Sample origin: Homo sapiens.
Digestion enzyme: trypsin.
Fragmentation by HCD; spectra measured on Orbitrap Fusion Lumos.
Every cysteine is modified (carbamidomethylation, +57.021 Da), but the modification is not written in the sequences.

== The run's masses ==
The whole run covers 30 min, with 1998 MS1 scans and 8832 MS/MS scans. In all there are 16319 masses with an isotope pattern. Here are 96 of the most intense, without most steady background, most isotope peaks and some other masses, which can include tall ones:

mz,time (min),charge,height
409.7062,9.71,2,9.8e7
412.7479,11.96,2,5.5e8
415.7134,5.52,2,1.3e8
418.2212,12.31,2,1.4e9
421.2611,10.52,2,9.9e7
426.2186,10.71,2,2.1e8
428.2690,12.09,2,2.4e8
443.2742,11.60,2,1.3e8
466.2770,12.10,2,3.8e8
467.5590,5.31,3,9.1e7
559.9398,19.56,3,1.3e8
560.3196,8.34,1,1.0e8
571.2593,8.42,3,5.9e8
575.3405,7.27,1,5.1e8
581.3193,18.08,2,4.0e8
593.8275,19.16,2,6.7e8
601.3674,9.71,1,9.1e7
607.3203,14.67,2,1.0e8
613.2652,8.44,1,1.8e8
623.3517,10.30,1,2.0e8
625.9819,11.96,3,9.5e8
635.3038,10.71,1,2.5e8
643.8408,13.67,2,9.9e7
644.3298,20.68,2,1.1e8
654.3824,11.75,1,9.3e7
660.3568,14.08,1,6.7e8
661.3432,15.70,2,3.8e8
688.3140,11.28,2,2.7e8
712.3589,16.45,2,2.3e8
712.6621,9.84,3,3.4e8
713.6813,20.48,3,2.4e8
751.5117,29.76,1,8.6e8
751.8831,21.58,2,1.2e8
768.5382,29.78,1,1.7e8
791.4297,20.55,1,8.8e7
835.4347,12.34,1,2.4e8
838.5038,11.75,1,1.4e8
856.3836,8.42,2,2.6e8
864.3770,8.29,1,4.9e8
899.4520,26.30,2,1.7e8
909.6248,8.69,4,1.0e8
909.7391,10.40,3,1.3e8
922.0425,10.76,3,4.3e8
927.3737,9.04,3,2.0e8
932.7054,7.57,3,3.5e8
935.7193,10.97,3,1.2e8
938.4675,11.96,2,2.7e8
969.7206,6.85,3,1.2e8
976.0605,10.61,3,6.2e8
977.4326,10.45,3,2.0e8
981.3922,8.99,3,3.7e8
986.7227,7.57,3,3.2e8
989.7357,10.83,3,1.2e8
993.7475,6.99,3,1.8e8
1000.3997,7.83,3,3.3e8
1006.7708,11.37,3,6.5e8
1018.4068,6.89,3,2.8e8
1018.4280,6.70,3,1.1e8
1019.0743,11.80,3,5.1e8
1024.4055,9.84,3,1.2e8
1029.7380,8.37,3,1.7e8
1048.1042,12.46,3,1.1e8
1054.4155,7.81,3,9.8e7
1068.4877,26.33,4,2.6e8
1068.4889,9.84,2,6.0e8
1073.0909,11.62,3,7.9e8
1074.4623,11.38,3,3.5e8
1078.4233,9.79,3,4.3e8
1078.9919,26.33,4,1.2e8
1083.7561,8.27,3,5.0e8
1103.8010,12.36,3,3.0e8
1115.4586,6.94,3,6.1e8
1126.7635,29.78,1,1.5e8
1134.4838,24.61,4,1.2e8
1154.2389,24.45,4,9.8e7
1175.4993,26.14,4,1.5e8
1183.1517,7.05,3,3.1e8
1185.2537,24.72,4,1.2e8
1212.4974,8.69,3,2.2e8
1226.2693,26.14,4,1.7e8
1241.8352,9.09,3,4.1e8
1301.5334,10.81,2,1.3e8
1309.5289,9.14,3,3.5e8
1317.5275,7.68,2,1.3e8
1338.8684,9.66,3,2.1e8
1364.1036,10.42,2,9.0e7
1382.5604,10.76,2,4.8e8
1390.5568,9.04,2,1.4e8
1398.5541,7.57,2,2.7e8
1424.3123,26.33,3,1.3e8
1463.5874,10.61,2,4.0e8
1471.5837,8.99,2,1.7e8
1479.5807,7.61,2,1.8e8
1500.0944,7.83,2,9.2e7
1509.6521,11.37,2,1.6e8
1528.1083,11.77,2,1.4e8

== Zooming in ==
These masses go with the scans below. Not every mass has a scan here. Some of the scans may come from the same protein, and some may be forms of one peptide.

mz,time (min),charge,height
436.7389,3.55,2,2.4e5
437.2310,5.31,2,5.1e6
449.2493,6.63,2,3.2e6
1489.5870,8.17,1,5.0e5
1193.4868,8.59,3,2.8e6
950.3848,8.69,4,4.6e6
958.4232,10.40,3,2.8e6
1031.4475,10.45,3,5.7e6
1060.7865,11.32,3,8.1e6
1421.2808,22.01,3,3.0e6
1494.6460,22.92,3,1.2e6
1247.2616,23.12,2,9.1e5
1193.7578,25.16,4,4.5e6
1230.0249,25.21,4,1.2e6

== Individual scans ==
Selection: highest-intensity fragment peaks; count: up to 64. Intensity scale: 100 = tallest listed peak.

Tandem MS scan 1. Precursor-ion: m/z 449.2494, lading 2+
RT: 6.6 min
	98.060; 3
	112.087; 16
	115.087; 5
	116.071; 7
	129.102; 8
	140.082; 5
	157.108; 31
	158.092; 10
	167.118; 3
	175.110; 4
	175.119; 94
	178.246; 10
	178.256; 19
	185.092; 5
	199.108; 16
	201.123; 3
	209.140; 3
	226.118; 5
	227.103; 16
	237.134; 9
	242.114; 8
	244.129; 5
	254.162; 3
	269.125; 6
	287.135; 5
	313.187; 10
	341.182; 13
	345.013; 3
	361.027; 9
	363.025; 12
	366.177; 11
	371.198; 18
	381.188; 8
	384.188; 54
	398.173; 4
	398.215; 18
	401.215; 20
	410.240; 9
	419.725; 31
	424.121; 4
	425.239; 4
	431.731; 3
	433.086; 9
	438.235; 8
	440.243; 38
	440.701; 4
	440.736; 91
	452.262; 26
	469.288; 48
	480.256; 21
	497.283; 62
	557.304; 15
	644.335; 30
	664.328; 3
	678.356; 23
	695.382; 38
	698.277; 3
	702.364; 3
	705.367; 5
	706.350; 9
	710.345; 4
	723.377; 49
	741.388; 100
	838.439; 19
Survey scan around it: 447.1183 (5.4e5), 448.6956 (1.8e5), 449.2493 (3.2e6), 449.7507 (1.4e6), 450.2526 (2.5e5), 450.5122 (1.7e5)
Best candidate: none found

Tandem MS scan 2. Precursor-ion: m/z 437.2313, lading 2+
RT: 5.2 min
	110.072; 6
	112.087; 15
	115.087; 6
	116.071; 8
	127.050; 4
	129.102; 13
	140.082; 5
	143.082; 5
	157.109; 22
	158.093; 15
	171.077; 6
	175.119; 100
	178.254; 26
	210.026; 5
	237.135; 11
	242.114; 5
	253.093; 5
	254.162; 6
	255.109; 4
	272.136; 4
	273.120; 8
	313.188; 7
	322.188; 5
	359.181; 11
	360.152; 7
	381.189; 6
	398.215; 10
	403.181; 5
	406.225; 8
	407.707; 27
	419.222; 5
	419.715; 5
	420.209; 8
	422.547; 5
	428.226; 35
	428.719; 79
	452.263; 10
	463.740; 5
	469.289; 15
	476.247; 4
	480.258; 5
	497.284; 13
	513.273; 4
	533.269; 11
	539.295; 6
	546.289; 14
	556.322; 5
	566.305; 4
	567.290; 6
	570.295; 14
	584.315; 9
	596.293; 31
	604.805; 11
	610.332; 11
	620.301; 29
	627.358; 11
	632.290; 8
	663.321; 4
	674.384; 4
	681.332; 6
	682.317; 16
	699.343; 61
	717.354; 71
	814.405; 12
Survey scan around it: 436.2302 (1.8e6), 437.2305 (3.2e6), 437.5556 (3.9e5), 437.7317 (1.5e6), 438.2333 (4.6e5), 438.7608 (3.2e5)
Best candidate: RPSGVSN[Deamidated]R
ID confidence: 99%
Next best: n/a
Protein: Immunoglobulin lambda variable 2-23 (IGLV2-23, P01705) (or a close relative)
Fragment annotation:
	110.072; 6 [unassigned]
	112.087; 15 [imm(R-17)]
	115.087; 6 [unassigned]
	116.071; 8 [unassigned]
	127.050; 4 [unassigned]
	129.102; 13 [unassigned]
	140.082; 5 [unassigned]
	143.082; 5 [unassigned]
	157.109; 22 [y1-18]
	158.093; 15 [y1-17]
	171.077; 6 [unassigned]
	175.119; 100 [y1]
	178.254; 26 [unassigned]
	210.026; 5 [unassigned]
	237.135; 11 [b2-17]
	242.114; 5 [int PSG]
	253.093; 5 [unassigned]
	254.162; 6 [b2]
	255.109; 4 [unassigned]
	272.136; 4 [y2-18]
	273.120; 8 [y2-17]
	313.188; 7 [unassigned]
	322.188; 5 [unassigned]
	359.181; 11 [y7^2]
	360.152; 7 [y3-17]
	381.189; 6 [b4-17]
	398.215; 10 [b4]
	403.181; 5 [unassigned]
	406.225; 8 [unassigned]
	407.707; 27 [unassigned]
	419.222; 5 [unassigned]
	419.715; 5 [unassigned]
	420.209; 8 [unassigned]
	422.547; 5 [unassigned]
	428.226; 35 [parent-18^2]
	428.719; 79 [parent-17^2]
	452.263; 10 [unassigned]
	463.740; 5 [unassigned]
	469.289; 15 [a5]
	476.247; 4 [y4]
	480.258; 5 [b5-17]
	497.284; 13 [b5]
	513.273; 4 [unassigned]
	533.269; 11 [y5]
	539.295; 6 [unassigned]
	546.289; 14 [unassigned]
	556.322; 5 [a6]
	566.305; 4 [b6-18]
	567.290; 6 [b6-17]
	570.295; 14 [unassigned]
	584.315; 9 [b6]
	596.293; 31 [unassigned]
	604.805; 11 [unassigned]
	610.332; 11 [unassigned]
	620.301; 29 [y6]
	627.358; 11 [unassigned]
	632.290; 8 [unassigned]
	663.321; 4 [unassigned]
	674.384; 4 [unassigned]
	681.332; 6 [b7-18]
	682.317; 16 [b7-17]
	699.343; 61 [b7]
	717.354; 71 [y7]
	814.405; 12 [unassigned]

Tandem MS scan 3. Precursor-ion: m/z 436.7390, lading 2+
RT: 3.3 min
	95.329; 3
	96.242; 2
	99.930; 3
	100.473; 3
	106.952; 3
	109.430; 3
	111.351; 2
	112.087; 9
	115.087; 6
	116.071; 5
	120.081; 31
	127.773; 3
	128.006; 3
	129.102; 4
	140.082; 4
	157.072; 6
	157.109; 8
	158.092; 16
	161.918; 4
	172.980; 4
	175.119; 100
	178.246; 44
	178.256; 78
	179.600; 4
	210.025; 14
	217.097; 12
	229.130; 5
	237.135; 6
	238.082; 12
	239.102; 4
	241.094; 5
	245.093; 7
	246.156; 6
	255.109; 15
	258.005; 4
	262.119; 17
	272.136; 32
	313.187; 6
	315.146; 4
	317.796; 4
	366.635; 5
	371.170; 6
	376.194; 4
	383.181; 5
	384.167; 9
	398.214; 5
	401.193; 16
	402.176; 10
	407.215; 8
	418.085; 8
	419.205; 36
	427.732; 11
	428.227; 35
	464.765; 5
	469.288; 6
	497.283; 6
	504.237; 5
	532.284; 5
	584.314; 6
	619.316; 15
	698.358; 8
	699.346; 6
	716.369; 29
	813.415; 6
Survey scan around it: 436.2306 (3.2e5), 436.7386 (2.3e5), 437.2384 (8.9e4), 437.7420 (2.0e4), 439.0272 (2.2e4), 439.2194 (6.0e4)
Against scan 2, this peptide measures about 0.98 Da lighter. Shared peaks include that scan's b4, b5, b6 and y1. Shifted by that mass: scan 2's b7 to 698.36, y5 to 532.28, y6 to 619.32, y7 to 716.37.
Best candidate: RPSGVSNR
ID confidence: 99%
Next best: n/a
Protein: Immunoglobulin lambda variable 2-23 (IGLV2-23, P01705) (or a close relative)
Fragment annotation:
	95.329; 3 [unassigned]
	96.242; 2 [unassigned]
	99.930; 3 [unassigned]
	100.473; 3 [unassigned]
	106.952; 3 [unassigned]
	109.430; 3 [unassigned]
	111.351; 2 [unassigned]
	112.087; 9 [imm(R-17)]
	115.087; 6 [unassigned]
	116.071; 5 [unassigned]
	120.081; 31 [unassigned]
	127.773; 3 [unassigned]
	128.006; 3 [unassigned]
	129.102; 4 [unassigned]
	140.082; 4 [unassigned]
	157.072; 6 [unassigned]
	157.109; 8 [y1-18]
	158.092; 16 [y1-17]
	161.918; 4 [unassigned]
	172.980; 4 [unassigned]
	175.119; 100 [y1]
	178.246; 44 [unassigned]
	178.256; 78 [unassigned]
	179.600; 4 [unassigned]
	210.025; 14 [unassigned]
	217.097; 12 [unassigned]
	229.130; 5 [y4-18^2]
	237.135; 6 [b2-17]
	238.082; 12 [unassigned]
	239.102; 4 [unassigned]
	241.094; 5 [unassigned]
	245.093; 7 [unassigned]
	246.156; 6 [unassigned]
	255.109; 15 [unassigned]
	258.005; 4 [unassigned]
	262.119; 17 [unassigned]
	272.136; 32 [y2-17]
	313.187; 6 [unassigned]
	315.146; 4 [unassigned]
	317.796; 4 [unassigned]
	366.635; 5 [unassigned]
	371.170; 6 [unassigned]
	376.194; 4 [y3]
	383.181; 5 [unassigned]
	384.167; 9 [unassigned]
	398.214; 5 [b4]
	401.193; 16 [unassigned]
	402.176; 10 [unassigned]
	407.215; 8 [unassigned]
	418.085; 8 [unassigned]
	419.205; 36 [unassigned]
	427.732; 11 [parent-18^2]
	428.227; 35 [parent-17^2]
	464.765; 5 [unassigned]
	469.288; 6 [a5]
	497.283; 6 [b5]
	504.237; 5 [unassigned]
	532.284; 5 [y5]
	584.314; 6 [b6]
	619.316; 15 [y6]
	698.358; 8 [b7]
	699.346; 6 [y7-17]
	716.369; 29 [y7]
	813.415; 6 [unassigned]

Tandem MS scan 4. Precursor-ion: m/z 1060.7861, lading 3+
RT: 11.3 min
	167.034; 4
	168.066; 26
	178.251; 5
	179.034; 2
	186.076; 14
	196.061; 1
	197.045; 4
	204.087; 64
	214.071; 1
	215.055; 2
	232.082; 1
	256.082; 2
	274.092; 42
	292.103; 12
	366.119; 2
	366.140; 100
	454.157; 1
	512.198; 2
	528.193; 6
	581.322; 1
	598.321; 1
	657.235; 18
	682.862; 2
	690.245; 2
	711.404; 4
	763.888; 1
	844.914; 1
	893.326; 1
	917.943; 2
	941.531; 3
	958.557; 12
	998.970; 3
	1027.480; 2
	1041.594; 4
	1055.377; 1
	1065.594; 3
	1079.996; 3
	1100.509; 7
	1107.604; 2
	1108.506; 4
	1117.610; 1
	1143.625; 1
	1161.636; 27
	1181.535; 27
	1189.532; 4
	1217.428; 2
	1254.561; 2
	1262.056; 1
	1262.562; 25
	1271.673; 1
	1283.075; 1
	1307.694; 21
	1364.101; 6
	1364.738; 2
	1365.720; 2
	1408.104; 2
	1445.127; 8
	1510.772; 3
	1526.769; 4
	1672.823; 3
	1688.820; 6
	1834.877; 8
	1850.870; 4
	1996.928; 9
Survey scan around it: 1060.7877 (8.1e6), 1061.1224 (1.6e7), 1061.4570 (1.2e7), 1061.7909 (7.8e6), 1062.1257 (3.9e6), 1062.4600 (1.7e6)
Best candidate: TPLTAN[Glycan:HexNAc4Hex6Fuc1NeuAc1]ITK
ID confidence: 90%
Next best: n/a
Protein: Immunoglobulin alpha-2 heavy chain (P0DOX2) (or a close relative)
Fragment annotation:
	167.034; 4 [unassigned]
	168.066; 26 [oxonium HexNAc-2H2O]
	178.251; 5 [unassigned]
	179.034; 2 [unassigned]
	186.076; 14 [oxonium HexNAc-H2O]
	196.061; 1 [unassigned]
	197.045; 4 [unassigned]
	204.087; 64 [oxonium HexNAc]
	214.071; 1 [unassigned]
	215.055; 2 [unassigned]
	232.082; 1 [unassigned]
	256.082; 2 [unassigned]
	274.092; 42 [oxonium NeuAc-H2O]
	292.103; 12 [oxonium NeuAc]
	366.119; 2 [unassigned]
	366.140; 100 [oxonium HexHexNAc]
	454.157; 1 [unassigned]
	512.198; 2 [oxonium HexHexNAcFuc]
	528.193; 6 [oxonium Hex2HexNAc]
	581.322; 1 [Y1^2]
	598.321; 1 [b6]
	657.235; 18 [oxonium HexHexNAcNeuAc]
	682.862; 2 [Y2^2]
	690.245; 2 [unassigned]
	711.404; 4 [b7]
	763.888; 1 [Y3^2]
	844.914; 1 [Y4^2]
	893.326; 1 [unassigned]
	917.943; 2 [unassigned]
	941.531; 3 [unassigned]
	958.557; 12 [Y0]
	998.970; 3 [unassigned]
	1027.480; 2 [unassigned]
	1041.594; 4 [unassigned]
	1055.377; 1 [unassigned]
	1065.594; 3 [unassigned]
	1079.996; 3 [unassigned]
	1100.509; 7 [unassigned]
	1107.604; 2 [unassigned]
	1108.506; 4 [unassigned]
	1117.610; 1 [unassigned]
	1143.625; 1 [unassigned]
	1161.636; 27 [Y1]
	1181.535; 27 [unassigned]
	1189.532; 4 [unassigned]
	1217.428; 2 [unassigned]
	1254.561; 2 [unassigned]
	1262.056; 1 [unassigned]
	1262.562; 25 [unassigned]
	1271.673; 1 [unassigned]
	1283.075; 1 [unassigned]
	1307.694; 21 [Y1+Fuc]
	1364.101; 6 [unassigned]
	1364.738; 2 [Y2]
	1365.720; 2 [unassigned]
	1408.104; 2 [unassigned]
	1445.127; 8 [unassigned]
	1510.772; 3 [Y2+Fuc]
	1526.769; 4 [Y3]
	1672.823; 3 [unassigned]
	1688.820; 6 [Y4]
	1834.877; 8 [unassigned]
	1850.870; 4 [Y5]
	1996.928; 9 [unassigned]

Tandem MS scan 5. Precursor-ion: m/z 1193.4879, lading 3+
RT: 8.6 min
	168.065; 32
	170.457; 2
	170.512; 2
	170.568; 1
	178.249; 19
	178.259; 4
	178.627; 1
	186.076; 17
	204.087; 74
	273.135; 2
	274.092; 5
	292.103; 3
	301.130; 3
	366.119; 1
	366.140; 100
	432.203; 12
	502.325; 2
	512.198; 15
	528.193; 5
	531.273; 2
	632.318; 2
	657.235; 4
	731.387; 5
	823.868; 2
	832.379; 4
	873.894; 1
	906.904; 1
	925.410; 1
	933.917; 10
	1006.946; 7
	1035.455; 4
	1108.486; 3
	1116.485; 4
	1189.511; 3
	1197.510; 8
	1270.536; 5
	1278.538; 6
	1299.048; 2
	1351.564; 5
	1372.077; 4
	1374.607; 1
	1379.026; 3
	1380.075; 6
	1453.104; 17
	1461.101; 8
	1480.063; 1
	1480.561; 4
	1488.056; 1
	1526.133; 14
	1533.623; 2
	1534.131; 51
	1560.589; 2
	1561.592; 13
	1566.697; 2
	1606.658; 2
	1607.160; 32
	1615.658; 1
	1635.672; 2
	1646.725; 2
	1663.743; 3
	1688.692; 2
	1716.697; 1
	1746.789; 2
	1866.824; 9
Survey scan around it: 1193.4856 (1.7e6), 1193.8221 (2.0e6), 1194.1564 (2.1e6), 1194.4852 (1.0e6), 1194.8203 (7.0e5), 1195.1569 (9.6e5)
Best candidate: HYTNSSQDVTVPCR with an N-glycan of about 1915 Da, composition not settled
ID confidence: 90%
Next best: n/a
Protein: Immunoglobulin alpha-2 heavy chain (P0DOX2) (or a close relative)
Fragment annotation:
	168.065; 32 [oxonium HexNAc-2H2O]
	170.457; 2 [unassigned]
	170.512; 2 [unassigned]
	170.568; 1 [unassigned]
	178.249; 19 [unassigned]
	178.259; 4 [unassigned]
	178.627; 1 [unassigned]
	186.076; 17 [oxonium HexNAc-H2O]
	204.087; 74 [oxonium HexNAc]
	273.135; 2 [a2]
	274.092; 5 [unassigned]
	292.103; 3 [unassigned]
	301.130; 3 [b2]
	366.119; 1 [unassigned]
	366.140; 100 [oxonium HexHexNAc]
	432.203; 12 [y3]
	502.325; 2 [unassigned]
	512.198; 15 [oxonium HexHexNAcFuc]
	528.193; 5 [oxonium Hex2HexNAc]
	531.273; 2 [y4]
	632.318; 2 [y5]
	657.235; 4 [unassigned]
	731.387; 5 [y6]
	823.868; 2 [unassigned]
	832.379; 4 [Y0^2]
	873.894; 1 [unassigned]
	906.904; 1 [unassigned]
	925.410; 1 [unassigned]
	933.917; 10 [Y1^2]
	1006.946; 7 [Y1+Fuc^2]
	1035.455; 4 [Y2^2]
	1108.486; 3 [Y2+Fuc^2]
	1116.485; 4 [Y3^2]
	1189.511; 3 [unassigned]
	1197.510; 8 [Y4^2]
	1270.536; 5 [unassigned]
	1278.538; 6 [Y5^2]
	1299.048; 2 [unassigned]
	1351.564; 5 [unassigned]
	1372.077; 4 [unassigned]
	1374.607; 1 [unassigned]
	1379.026; 3 [unassigned]
	1380.075; 6 [unassigned]
	1453.104; 17 [unassigned]
	1461.101; 8 [unassigned]
	1480.063; 1 [unassigned]
	1480.561; 4 [unassigned]
	1488.056; 1 [unassigned]
	1526.133; 14 [unassigned]
	1533.623; 2 [unassigned]
	1534.131; 51 [unassigned]
	1560.589; 2 [unassigned]
	1561.592; 13 [unassigned]
	1566.697; 2 [unassigned]
	1606.658; 2 [unassigned]
	1607.160; 32 [unassigned]
	1615.658; 1 [unassigned]
	1635.672; 2 [unassigned]
	1646.725; 2 [unassigned]
	1663.743; 3 [Y0]
	1688.692; 2 [unassigned]
	1716.697; 1 [unassigned]
	1746.789; 2 [unassigned]
	1866.824; 9 [Y1]

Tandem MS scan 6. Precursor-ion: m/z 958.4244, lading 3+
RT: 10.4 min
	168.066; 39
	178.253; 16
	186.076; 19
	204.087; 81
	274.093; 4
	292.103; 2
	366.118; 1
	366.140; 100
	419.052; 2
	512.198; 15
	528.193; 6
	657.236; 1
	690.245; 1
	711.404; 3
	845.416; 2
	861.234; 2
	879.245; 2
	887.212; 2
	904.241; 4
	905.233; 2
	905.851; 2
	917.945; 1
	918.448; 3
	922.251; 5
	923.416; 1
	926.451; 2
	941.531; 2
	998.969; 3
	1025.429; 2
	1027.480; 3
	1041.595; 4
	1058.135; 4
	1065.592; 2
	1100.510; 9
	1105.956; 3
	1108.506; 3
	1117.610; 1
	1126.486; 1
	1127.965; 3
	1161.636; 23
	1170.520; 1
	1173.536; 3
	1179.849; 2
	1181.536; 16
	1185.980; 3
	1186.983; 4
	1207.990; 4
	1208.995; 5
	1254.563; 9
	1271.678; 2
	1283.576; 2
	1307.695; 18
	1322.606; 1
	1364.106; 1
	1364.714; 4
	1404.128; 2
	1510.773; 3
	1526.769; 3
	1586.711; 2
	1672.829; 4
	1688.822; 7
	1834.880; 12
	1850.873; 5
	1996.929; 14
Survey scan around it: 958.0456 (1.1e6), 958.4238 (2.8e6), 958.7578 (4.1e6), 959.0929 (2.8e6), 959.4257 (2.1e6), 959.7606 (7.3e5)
Best candidate: unknown

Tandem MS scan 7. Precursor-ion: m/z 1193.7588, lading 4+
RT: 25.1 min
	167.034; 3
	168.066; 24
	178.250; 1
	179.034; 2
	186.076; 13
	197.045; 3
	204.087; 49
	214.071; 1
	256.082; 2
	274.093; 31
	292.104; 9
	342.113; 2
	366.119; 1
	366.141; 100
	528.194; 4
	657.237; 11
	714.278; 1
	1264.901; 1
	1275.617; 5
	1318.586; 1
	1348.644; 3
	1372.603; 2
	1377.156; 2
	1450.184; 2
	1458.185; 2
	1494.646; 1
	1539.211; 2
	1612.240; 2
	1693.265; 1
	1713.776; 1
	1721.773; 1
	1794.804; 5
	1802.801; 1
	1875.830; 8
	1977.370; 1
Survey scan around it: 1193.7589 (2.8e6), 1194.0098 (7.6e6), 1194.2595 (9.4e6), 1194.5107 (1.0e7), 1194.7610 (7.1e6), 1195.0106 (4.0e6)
Best candidate: unassigned

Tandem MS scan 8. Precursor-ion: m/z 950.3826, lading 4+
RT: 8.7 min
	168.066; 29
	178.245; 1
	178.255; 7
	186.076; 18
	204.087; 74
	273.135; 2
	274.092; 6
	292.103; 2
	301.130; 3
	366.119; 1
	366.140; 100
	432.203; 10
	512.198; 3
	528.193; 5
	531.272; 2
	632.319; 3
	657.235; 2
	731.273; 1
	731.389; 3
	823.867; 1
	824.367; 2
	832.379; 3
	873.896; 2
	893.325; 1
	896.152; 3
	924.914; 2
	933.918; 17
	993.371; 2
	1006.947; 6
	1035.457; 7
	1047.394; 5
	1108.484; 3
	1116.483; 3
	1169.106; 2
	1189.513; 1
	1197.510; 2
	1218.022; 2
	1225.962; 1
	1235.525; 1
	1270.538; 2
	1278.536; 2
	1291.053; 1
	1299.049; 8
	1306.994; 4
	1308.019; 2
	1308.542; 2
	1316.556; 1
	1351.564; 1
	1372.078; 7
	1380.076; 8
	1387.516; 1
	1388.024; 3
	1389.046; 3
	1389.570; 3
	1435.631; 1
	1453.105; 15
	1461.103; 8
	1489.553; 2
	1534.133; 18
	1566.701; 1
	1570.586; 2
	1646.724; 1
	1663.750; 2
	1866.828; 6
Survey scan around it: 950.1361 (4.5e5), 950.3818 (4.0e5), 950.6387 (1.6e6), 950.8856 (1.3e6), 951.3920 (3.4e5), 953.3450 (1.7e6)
Best candidate: HYTNSSQDVTVPCR with an N-glycan of about 2134 Da, composition not settled, taking the precursor as the M+1 isotope peak
ID confidence: 90%
Next best: n/a
Protein: Immunoglobulin alpha-2 heavy chain (P0DOX2) (or a close relative)
Fragment annotation:
	168.066; 29 [oxonium HexNAc-2H2O]
	178.245; 1 [unassigned]
	178.255; 7 [unassigned]
	186.076; 18 [oxonium HexNAc-H2O]
	204.087; 74 [oxonium HexNAc]
	273.135; 2 [a2]
	274.092; 6 [unassigned]
	292.103; 2 [unassigned]
	301.130; 3 [b2]
	366.119; 1 [unassigned]
	366.140; 100 [oxonium HexHexNAc]
	432.203; 10 [y3]
	512.198; 3 [oxonium HexHexNAcFuc]
	528.193; 5 [oxonium Hex2HexNAc]
	531.272; 2 [y4]
	632.319; 3 [y5]
	657.235; 2 [unassigned]
	731.273; 1 [unassigned]
	731.389; 3 [y6]
	823.867; 1 [unassigned]
	824.367; 2 [unassigned]
	832.379; 3 [Y0^2]
	873.896; 2 [unassigned]
	893.325; 1 [unassigned]
	896.152; 3 [unassigned]
	924.914; 2 [unassigned]
	933.918; 17 [Y1^2]
	993.371; 2 [unassigned]
	1006.947; 6 [Y1+Fuc^2]
	1035.457; 7 [Y2^2]
	1047.394; 5 [unassigned]
	1108.484; 3 [Y2+Fuc^2]
	1116.483; 3 [Y3^2]
	1169.106; 2 [unassigned]
	1189.513; 1 [unassigned]
	1197.510; 2 [Y4^2]
	1218.022; 2 [unassigned]
	1225.962; 1 [unassigned]
	1235.525; 1 [unassigned]
	1270.538; 2 [unassigned]
	1278.536; 2 [Y5^2]
	1291.053; 1 [unassigned]
	1299.049; 8 [unassigned]
	1306.994; 4 [unassigned]
	1308.019; 2 [unassigned]
	1308.542; 2 [unassigned]
	1316.556; 1 [unassigned]
	1351.564; 1 [unassigned]
	1372.078; 7 [unassigned]
	1380.076; 8 [unassigned]
	1387.516; 1 [unassigned]
	1388.024; 3 [unassigned]
	1389.046; 3 [unassigned]
	1389.570; 3 [unassigned]
	1435.631; 1 [unassigned]
	1453.105; 15 [unassigned]
	1461.103; 8 [unassigned]
	1489.553; 2 [unassigned]
	1534.133; 18 [unassigned]
	1566.701; 1 [unassigned]
	1570.586; 2 [unassigned]
	1646.724; 1 [unassigned]
	1663.750; 2 [Y0]
	1866.828; 6 [Y1]

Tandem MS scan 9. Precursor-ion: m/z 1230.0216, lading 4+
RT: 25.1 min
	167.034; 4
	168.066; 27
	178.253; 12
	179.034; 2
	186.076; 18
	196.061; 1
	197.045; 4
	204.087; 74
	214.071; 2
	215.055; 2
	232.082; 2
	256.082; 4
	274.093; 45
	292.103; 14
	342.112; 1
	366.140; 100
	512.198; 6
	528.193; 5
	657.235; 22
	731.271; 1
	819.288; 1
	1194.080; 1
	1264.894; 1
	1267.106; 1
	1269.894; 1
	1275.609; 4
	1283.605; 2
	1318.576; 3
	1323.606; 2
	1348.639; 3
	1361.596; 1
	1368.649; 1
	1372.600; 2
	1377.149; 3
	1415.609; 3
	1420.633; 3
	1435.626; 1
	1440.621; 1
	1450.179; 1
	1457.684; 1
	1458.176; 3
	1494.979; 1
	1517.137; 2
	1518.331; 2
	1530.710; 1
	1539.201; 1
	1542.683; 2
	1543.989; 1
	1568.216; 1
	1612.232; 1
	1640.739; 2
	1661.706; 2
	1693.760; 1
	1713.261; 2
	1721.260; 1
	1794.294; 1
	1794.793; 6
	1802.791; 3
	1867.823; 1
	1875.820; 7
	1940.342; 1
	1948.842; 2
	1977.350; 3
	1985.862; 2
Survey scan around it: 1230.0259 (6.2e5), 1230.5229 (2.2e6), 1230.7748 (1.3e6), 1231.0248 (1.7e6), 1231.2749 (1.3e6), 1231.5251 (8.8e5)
Best candidate: none found

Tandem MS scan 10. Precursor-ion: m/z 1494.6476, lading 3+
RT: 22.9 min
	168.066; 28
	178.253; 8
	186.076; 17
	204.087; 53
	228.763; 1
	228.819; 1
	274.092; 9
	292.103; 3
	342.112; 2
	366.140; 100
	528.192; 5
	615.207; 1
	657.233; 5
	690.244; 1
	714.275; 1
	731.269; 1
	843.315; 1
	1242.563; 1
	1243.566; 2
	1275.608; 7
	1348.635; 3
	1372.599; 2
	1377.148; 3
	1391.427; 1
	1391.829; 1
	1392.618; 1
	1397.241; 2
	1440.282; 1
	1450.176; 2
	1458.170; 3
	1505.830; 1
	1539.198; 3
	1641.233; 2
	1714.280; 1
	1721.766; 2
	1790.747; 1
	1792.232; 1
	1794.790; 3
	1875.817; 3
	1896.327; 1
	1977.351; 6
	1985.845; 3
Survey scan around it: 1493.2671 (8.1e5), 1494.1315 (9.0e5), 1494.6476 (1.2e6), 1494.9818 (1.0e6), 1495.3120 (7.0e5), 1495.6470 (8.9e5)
Best candidate: no reliable match

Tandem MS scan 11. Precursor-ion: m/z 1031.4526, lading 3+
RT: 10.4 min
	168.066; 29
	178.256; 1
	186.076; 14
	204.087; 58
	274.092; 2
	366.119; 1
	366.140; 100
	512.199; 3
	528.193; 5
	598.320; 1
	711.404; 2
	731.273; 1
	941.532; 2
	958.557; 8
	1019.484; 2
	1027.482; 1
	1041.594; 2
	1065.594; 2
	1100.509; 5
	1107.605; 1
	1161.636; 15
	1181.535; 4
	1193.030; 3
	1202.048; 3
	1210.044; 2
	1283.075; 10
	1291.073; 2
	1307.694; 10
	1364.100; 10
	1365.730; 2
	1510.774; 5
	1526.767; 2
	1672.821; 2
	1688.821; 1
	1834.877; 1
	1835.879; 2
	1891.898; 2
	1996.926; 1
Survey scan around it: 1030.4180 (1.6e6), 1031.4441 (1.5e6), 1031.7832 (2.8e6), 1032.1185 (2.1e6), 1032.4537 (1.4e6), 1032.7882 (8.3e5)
Best candidate: TPLTAN[Glycan:HexNAc5Hex6Fuc1]ITK
ID confidence: 90%
Next best: n/a
Protein: Immunoglobulin alpha-2 heavy chain (P0DOX2) (or a close relative)
Fragment annotation:
	168.066; 29 [oxonium HexNAc-2H2O]
	178.256; 1 [unassigned]
	186.076; 14 [oxonium HexNAc-H2O]
	204.087; 58 [oxonium HexNAc]
	274.092; 2 [unassigned]
	366.119; 1 [unassigned]
	366.140; 100 [oxonium HexHexNAc]
	512.199; 3 [oxonium HexHexNAcFuc]
	528.193; 5 [oxonium Hex2HexNAc]
	598.320; 1 [b6]
	711.404; 2 [b7]
	731.273; 1 [unassigned]
	941.532; 2 [unassigned]
	958.557; 8 [Y0]
	1019.484; 2 [unassigned]
	1027.482; 1 [unassigned]
	1041.594; 2 [unassigned]
	1065.594; 2 [unassigned]
	1100.509; 5 [unassigned]
	1107.605; 1 [unassigned]
	1161.636; 15 [Y1]
	1181.535; 4 [unassigned]
	1193.030; 3 [unassigned]
	1202.048; 3 [unassigned]
	1210.044; 2 [unassigned]
	1283.075; 10 [unassigned]
	1291.073; 2 [unassigned]
	1307.694; 10 [Y1+Fuc]
	1364.100; 10 [unassigned]
	1365.730; 2 [unassigned]
	1510.774; 5 [Y2+Fuc]
	1526.767; 2 [Y3]
	1672.821; 2 [unassigned]
	1688.821; 1 [Y4]
	1834.877; 1 [unassigned]
	1835.879; 2 [unassigned]
	1891.898; 2 [unassigned]
	1996.926; 1 [unassigned]

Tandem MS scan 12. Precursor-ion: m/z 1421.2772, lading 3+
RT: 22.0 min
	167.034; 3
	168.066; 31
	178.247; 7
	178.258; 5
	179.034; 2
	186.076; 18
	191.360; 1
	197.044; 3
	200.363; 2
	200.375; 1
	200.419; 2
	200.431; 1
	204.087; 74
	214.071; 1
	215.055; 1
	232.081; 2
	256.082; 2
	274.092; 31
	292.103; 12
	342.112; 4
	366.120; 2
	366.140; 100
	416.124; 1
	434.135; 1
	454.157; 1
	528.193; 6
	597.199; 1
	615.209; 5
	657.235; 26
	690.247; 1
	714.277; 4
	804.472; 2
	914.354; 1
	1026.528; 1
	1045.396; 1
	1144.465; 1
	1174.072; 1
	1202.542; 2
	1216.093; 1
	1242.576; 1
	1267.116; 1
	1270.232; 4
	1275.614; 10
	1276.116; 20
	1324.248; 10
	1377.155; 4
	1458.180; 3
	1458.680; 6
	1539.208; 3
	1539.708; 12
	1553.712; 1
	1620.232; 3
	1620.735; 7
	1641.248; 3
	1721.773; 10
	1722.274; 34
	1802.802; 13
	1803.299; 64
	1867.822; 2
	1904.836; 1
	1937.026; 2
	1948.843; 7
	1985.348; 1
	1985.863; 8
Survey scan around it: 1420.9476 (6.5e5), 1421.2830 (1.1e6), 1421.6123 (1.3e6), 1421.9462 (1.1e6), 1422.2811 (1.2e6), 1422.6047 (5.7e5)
Best candidate: LAGKPTHVN[Glycan:HexNAc4Hex5NeuAc1]VSVVMAEVDGTCY via the M+1 peak
ID confidence: 90%
Next best: n/a
Protein: Isoform 1 of Immunoglobulin heavy constant alpha 1 (IGHA1, P01876-1)
Fragment annotation:
	167.034; 3 [unassigned]
	168.066; 31 [oxonium HexNAc-2H2O]
	178.247; 7 [unassigned]
	178.258; 5 [unassigned]
	179.034; 2 [unassigned]
	186.076; 18 [oxonium HexNAc-H2O]
	191.360; 1 [unassigned]
	197.044; 3 [unassigned]
	200.363; 2 [unassigned]
	200.375; 1 [unassigned]
	200.419; 2 [unassigned]
	200.431; 1 [unassigned]
	204.087; 74 [oxonium HexNAc]
	214.071; 1 [unassigned]
	215.055; 1 [unassigned]
	232.081; 2 [unassigned]
	256.082; 2 [unassigned]
	274.092; 31 [oxonium NeuAc-H2O]
	292.103; 12 [oxonium NeuAc]
	342.112; 4 [y2]
	366.120; 2 [unassigned]
	366.140; 100 [oxonium HexHexNAc]
	416.124; 1 [unassigned]
	434.135; 1 [int DGTC]
	454.157; 1 [unassigned]
	528.193; 6 [oxonium Hex2HexNAc]
	597.199; 1 [y5-18]
	615.209; 5 [y5]
	657.235; 26 [oxonium HexHexNAcNeuAc]
	690.247; 1 [unassigned]
	714.277; 4 [y6]
	804.472; 2 [b8]
	914.354; 1 [y8]
	1026.528; 1 [unassigned]
	1045.396; 1 [y9]
	1144.465; 1 [y10]
	1174.072; 1 [Y0^2]
	1202.542; 2 [unassigned]
	1216.093; 1 [unassigned]
	1242.576; 1 [unassigned]
	1267.116; 1 [unassigned]
	1270.232; 4 [unassigned]
	1275.614; 10 [Y1^2]
	1276.116; 20 [Y1^2 M+1]
	1324.248; 10 [unassigned]
	1377.155; 4 [Y2^2]
	1458.180; 3 [Y3^2]
	1458.680; 6 [Y3^2 M+1]
	1539.208; 3 [Y4^2]
	1539.708; 12 [Y4^2 M+1]
	1553.712; 1 [unassigned]
	1620.232; 3 [Y5^2]
	1620.735; 7 [Y5^2 M+1]
	1641.248; 3 [unassigned]
	1721.773; 10 [unassigned]
	1722.274; 34 [unassigned]
	1802.802; 13 [unassigned]
	1803.299; 64 [unassigned]
	1867.822; 2 [unassigned]
	1904.836; 1 [unassigned]
	1937.026; 2 [unassigned]
	1948.843; 7 [unassigned]
	1985.348; 1 [unassigned]
	1985.863; 8 [unassigned]

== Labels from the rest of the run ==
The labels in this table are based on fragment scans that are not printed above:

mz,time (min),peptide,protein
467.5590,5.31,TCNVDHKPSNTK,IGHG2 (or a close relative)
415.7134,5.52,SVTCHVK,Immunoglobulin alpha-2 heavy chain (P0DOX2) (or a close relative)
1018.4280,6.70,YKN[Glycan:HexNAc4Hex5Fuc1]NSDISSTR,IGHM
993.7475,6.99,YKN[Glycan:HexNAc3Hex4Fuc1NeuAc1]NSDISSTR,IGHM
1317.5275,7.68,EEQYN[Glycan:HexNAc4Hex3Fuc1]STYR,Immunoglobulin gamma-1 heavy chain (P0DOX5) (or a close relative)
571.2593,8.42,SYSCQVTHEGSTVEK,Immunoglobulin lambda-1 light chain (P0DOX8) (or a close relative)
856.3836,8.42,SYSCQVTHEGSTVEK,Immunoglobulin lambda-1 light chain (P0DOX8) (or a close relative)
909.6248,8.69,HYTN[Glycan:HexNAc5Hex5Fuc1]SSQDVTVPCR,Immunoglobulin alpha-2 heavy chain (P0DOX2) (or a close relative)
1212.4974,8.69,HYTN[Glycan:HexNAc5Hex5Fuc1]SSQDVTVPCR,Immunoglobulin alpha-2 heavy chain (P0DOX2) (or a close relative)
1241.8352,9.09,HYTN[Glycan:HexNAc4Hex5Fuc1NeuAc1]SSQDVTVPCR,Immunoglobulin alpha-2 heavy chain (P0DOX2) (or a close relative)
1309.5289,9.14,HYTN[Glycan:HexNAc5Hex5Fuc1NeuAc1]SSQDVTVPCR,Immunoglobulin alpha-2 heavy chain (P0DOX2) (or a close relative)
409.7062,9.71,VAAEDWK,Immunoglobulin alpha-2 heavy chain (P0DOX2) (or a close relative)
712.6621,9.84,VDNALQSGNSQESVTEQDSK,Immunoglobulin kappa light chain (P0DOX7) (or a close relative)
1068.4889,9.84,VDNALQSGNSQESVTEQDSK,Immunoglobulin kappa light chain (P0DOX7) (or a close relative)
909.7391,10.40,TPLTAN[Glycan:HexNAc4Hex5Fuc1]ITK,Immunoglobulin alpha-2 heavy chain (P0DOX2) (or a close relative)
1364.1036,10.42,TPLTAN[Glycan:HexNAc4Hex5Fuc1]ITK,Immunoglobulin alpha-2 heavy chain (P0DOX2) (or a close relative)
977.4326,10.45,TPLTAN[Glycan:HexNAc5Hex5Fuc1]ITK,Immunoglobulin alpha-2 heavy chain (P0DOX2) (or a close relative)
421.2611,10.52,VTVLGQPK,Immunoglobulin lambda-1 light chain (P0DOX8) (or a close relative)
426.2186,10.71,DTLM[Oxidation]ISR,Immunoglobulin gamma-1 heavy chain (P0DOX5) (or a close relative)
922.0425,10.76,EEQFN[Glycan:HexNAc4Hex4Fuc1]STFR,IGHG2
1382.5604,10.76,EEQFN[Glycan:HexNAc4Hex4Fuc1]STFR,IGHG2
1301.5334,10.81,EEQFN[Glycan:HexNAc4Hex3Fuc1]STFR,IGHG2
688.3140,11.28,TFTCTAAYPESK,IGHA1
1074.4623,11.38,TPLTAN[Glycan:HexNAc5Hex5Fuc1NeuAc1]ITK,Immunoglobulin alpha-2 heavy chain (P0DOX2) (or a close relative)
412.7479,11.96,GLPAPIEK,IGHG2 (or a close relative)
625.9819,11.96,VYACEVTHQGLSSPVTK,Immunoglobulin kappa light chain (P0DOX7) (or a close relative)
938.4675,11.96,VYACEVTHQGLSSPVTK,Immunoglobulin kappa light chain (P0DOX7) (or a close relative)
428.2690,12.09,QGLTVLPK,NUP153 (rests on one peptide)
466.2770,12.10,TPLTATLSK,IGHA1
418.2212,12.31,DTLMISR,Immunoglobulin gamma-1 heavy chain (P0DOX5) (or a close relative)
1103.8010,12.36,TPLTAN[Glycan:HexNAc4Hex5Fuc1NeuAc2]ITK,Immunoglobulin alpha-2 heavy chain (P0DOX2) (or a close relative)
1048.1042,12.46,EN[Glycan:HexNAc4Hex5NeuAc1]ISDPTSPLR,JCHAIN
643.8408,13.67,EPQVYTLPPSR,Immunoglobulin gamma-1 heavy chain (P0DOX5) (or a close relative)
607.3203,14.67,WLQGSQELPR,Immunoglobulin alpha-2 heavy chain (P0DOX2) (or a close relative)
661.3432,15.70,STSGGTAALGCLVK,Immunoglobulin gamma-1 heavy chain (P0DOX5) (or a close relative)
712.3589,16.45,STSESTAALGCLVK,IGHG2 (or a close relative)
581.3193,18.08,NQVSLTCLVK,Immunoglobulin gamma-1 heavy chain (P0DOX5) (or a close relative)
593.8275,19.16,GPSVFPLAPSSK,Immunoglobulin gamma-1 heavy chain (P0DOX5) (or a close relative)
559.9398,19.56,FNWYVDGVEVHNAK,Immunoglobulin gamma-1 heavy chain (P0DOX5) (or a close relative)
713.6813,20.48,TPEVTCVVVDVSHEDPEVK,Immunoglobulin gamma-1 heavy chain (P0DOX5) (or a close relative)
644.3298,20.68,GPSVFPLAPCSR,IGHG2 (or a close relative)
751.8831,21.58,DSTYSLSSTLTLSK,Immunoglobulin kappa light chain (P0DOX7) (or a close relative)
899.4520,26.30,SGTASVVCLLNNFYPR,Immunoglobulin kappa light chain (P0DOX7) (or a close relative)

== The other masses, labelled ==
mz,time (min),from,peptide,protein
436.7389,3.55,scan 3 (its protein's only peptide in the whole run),RPSGVSNR,IGLV2-23 (or a close relative) (rests on one peptide)
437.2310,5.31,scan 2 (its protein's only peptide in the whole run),RPSGVSN[Deamidated]R,IGLV2-23 (or a close relative) (rests on one peptide)
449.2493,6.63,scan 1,unassigned,-
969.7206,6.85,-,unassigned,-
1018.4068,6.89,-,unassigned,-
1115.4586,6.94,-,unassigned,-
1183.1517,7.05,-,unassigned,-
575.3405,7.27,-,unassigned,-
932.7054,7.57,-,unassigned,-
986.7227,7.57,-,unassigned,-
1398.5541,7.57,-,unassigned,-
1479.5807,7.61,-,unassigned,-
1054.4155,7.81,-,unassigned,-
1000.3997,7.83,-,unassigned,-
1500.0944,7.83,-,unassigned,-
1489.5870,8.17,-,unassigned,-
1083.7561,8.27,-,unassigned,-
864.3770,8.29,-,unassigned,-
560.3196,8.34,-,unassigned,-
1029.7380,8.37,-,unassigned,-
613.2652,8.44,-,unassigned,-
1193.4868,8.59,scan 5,HYTNSSQDVTVPCR plus an N-glycan near 1915 Da; its composition is open,Immunoglobulin alpha-2 heavy chain (P0DOX2) (or a close relative)
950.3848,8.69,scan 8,"HYTNSSQDVTVPCR with an N-glycan of about 2134 Da, composition not settled, taking the precursor as the M+1 isotope peak",Immunoglobulin alpha-2 heavy chain (P0DOX2) (or a close relative)
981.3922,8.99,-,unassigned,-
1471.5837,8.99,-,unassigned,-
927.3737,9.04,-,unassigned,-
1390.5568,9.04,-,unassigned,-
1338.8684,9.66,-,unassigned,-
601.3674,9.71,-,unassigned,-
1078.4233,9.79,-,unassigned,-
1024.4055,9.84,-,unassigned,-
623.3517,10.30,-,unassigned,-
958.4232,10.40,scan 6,unassigned,-
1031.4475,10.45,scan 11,TPLTAN[Glycan:HexNAc5Hex6Fuc1]ITK,Immunoglobulin alpha-2 heavy chain (P0DOX2) (or a close relative)
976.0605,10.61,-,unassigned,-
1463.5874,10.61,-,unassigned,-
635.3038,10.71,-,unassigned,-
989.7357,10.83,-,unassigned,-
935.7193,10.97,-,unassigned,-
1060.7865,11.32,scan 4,TPLTAN[Glycan:HexNAc4Hex6Fuc1NeuAc1]ITK,Immunoglobulin alpha-2 heavy chain (P0DOX2) (or a close relative)
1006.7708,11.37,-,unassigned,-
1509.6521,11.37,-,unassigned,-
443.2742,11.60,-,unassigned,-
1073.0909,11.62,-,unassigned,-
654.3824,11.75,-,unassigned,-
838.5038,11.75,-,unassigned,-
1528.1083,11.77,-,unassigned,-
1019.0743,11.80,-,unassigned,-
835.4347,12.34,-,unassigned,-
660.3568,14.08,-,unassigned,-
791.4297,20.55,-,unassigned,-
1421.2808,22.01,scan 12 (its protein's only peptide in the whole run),LAGKPTHVN[Glycan:HexNAc4Hex5NeuAc1]VSVVMAEVDGTCY via the M+1 peak,IGHA1 (rests on one peptide)
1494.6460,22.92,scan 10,unassigned,-
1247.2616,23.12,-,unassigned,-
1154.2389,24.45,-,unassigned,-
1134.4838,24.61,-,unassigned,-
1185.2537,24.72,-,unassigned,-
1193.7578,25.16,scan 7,unassigned,-
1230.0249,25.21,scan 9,unassigned,-
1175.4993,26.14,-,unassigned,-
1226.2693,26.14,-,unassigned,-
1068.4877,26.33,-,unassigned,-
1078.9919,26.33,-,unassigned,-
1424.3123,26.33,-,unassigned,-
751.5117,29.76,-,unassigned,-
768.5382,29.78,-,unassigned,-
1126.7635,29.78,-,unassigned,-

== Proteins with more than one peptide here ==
- Scans 4, 5, 8 and 11: 2 peptides of Immunoglobulin alpha-2 heavy chain (P0DOX2). These scans cover residues 204-217 and 315-323 of its 455 residues. Each could also come from a close relative.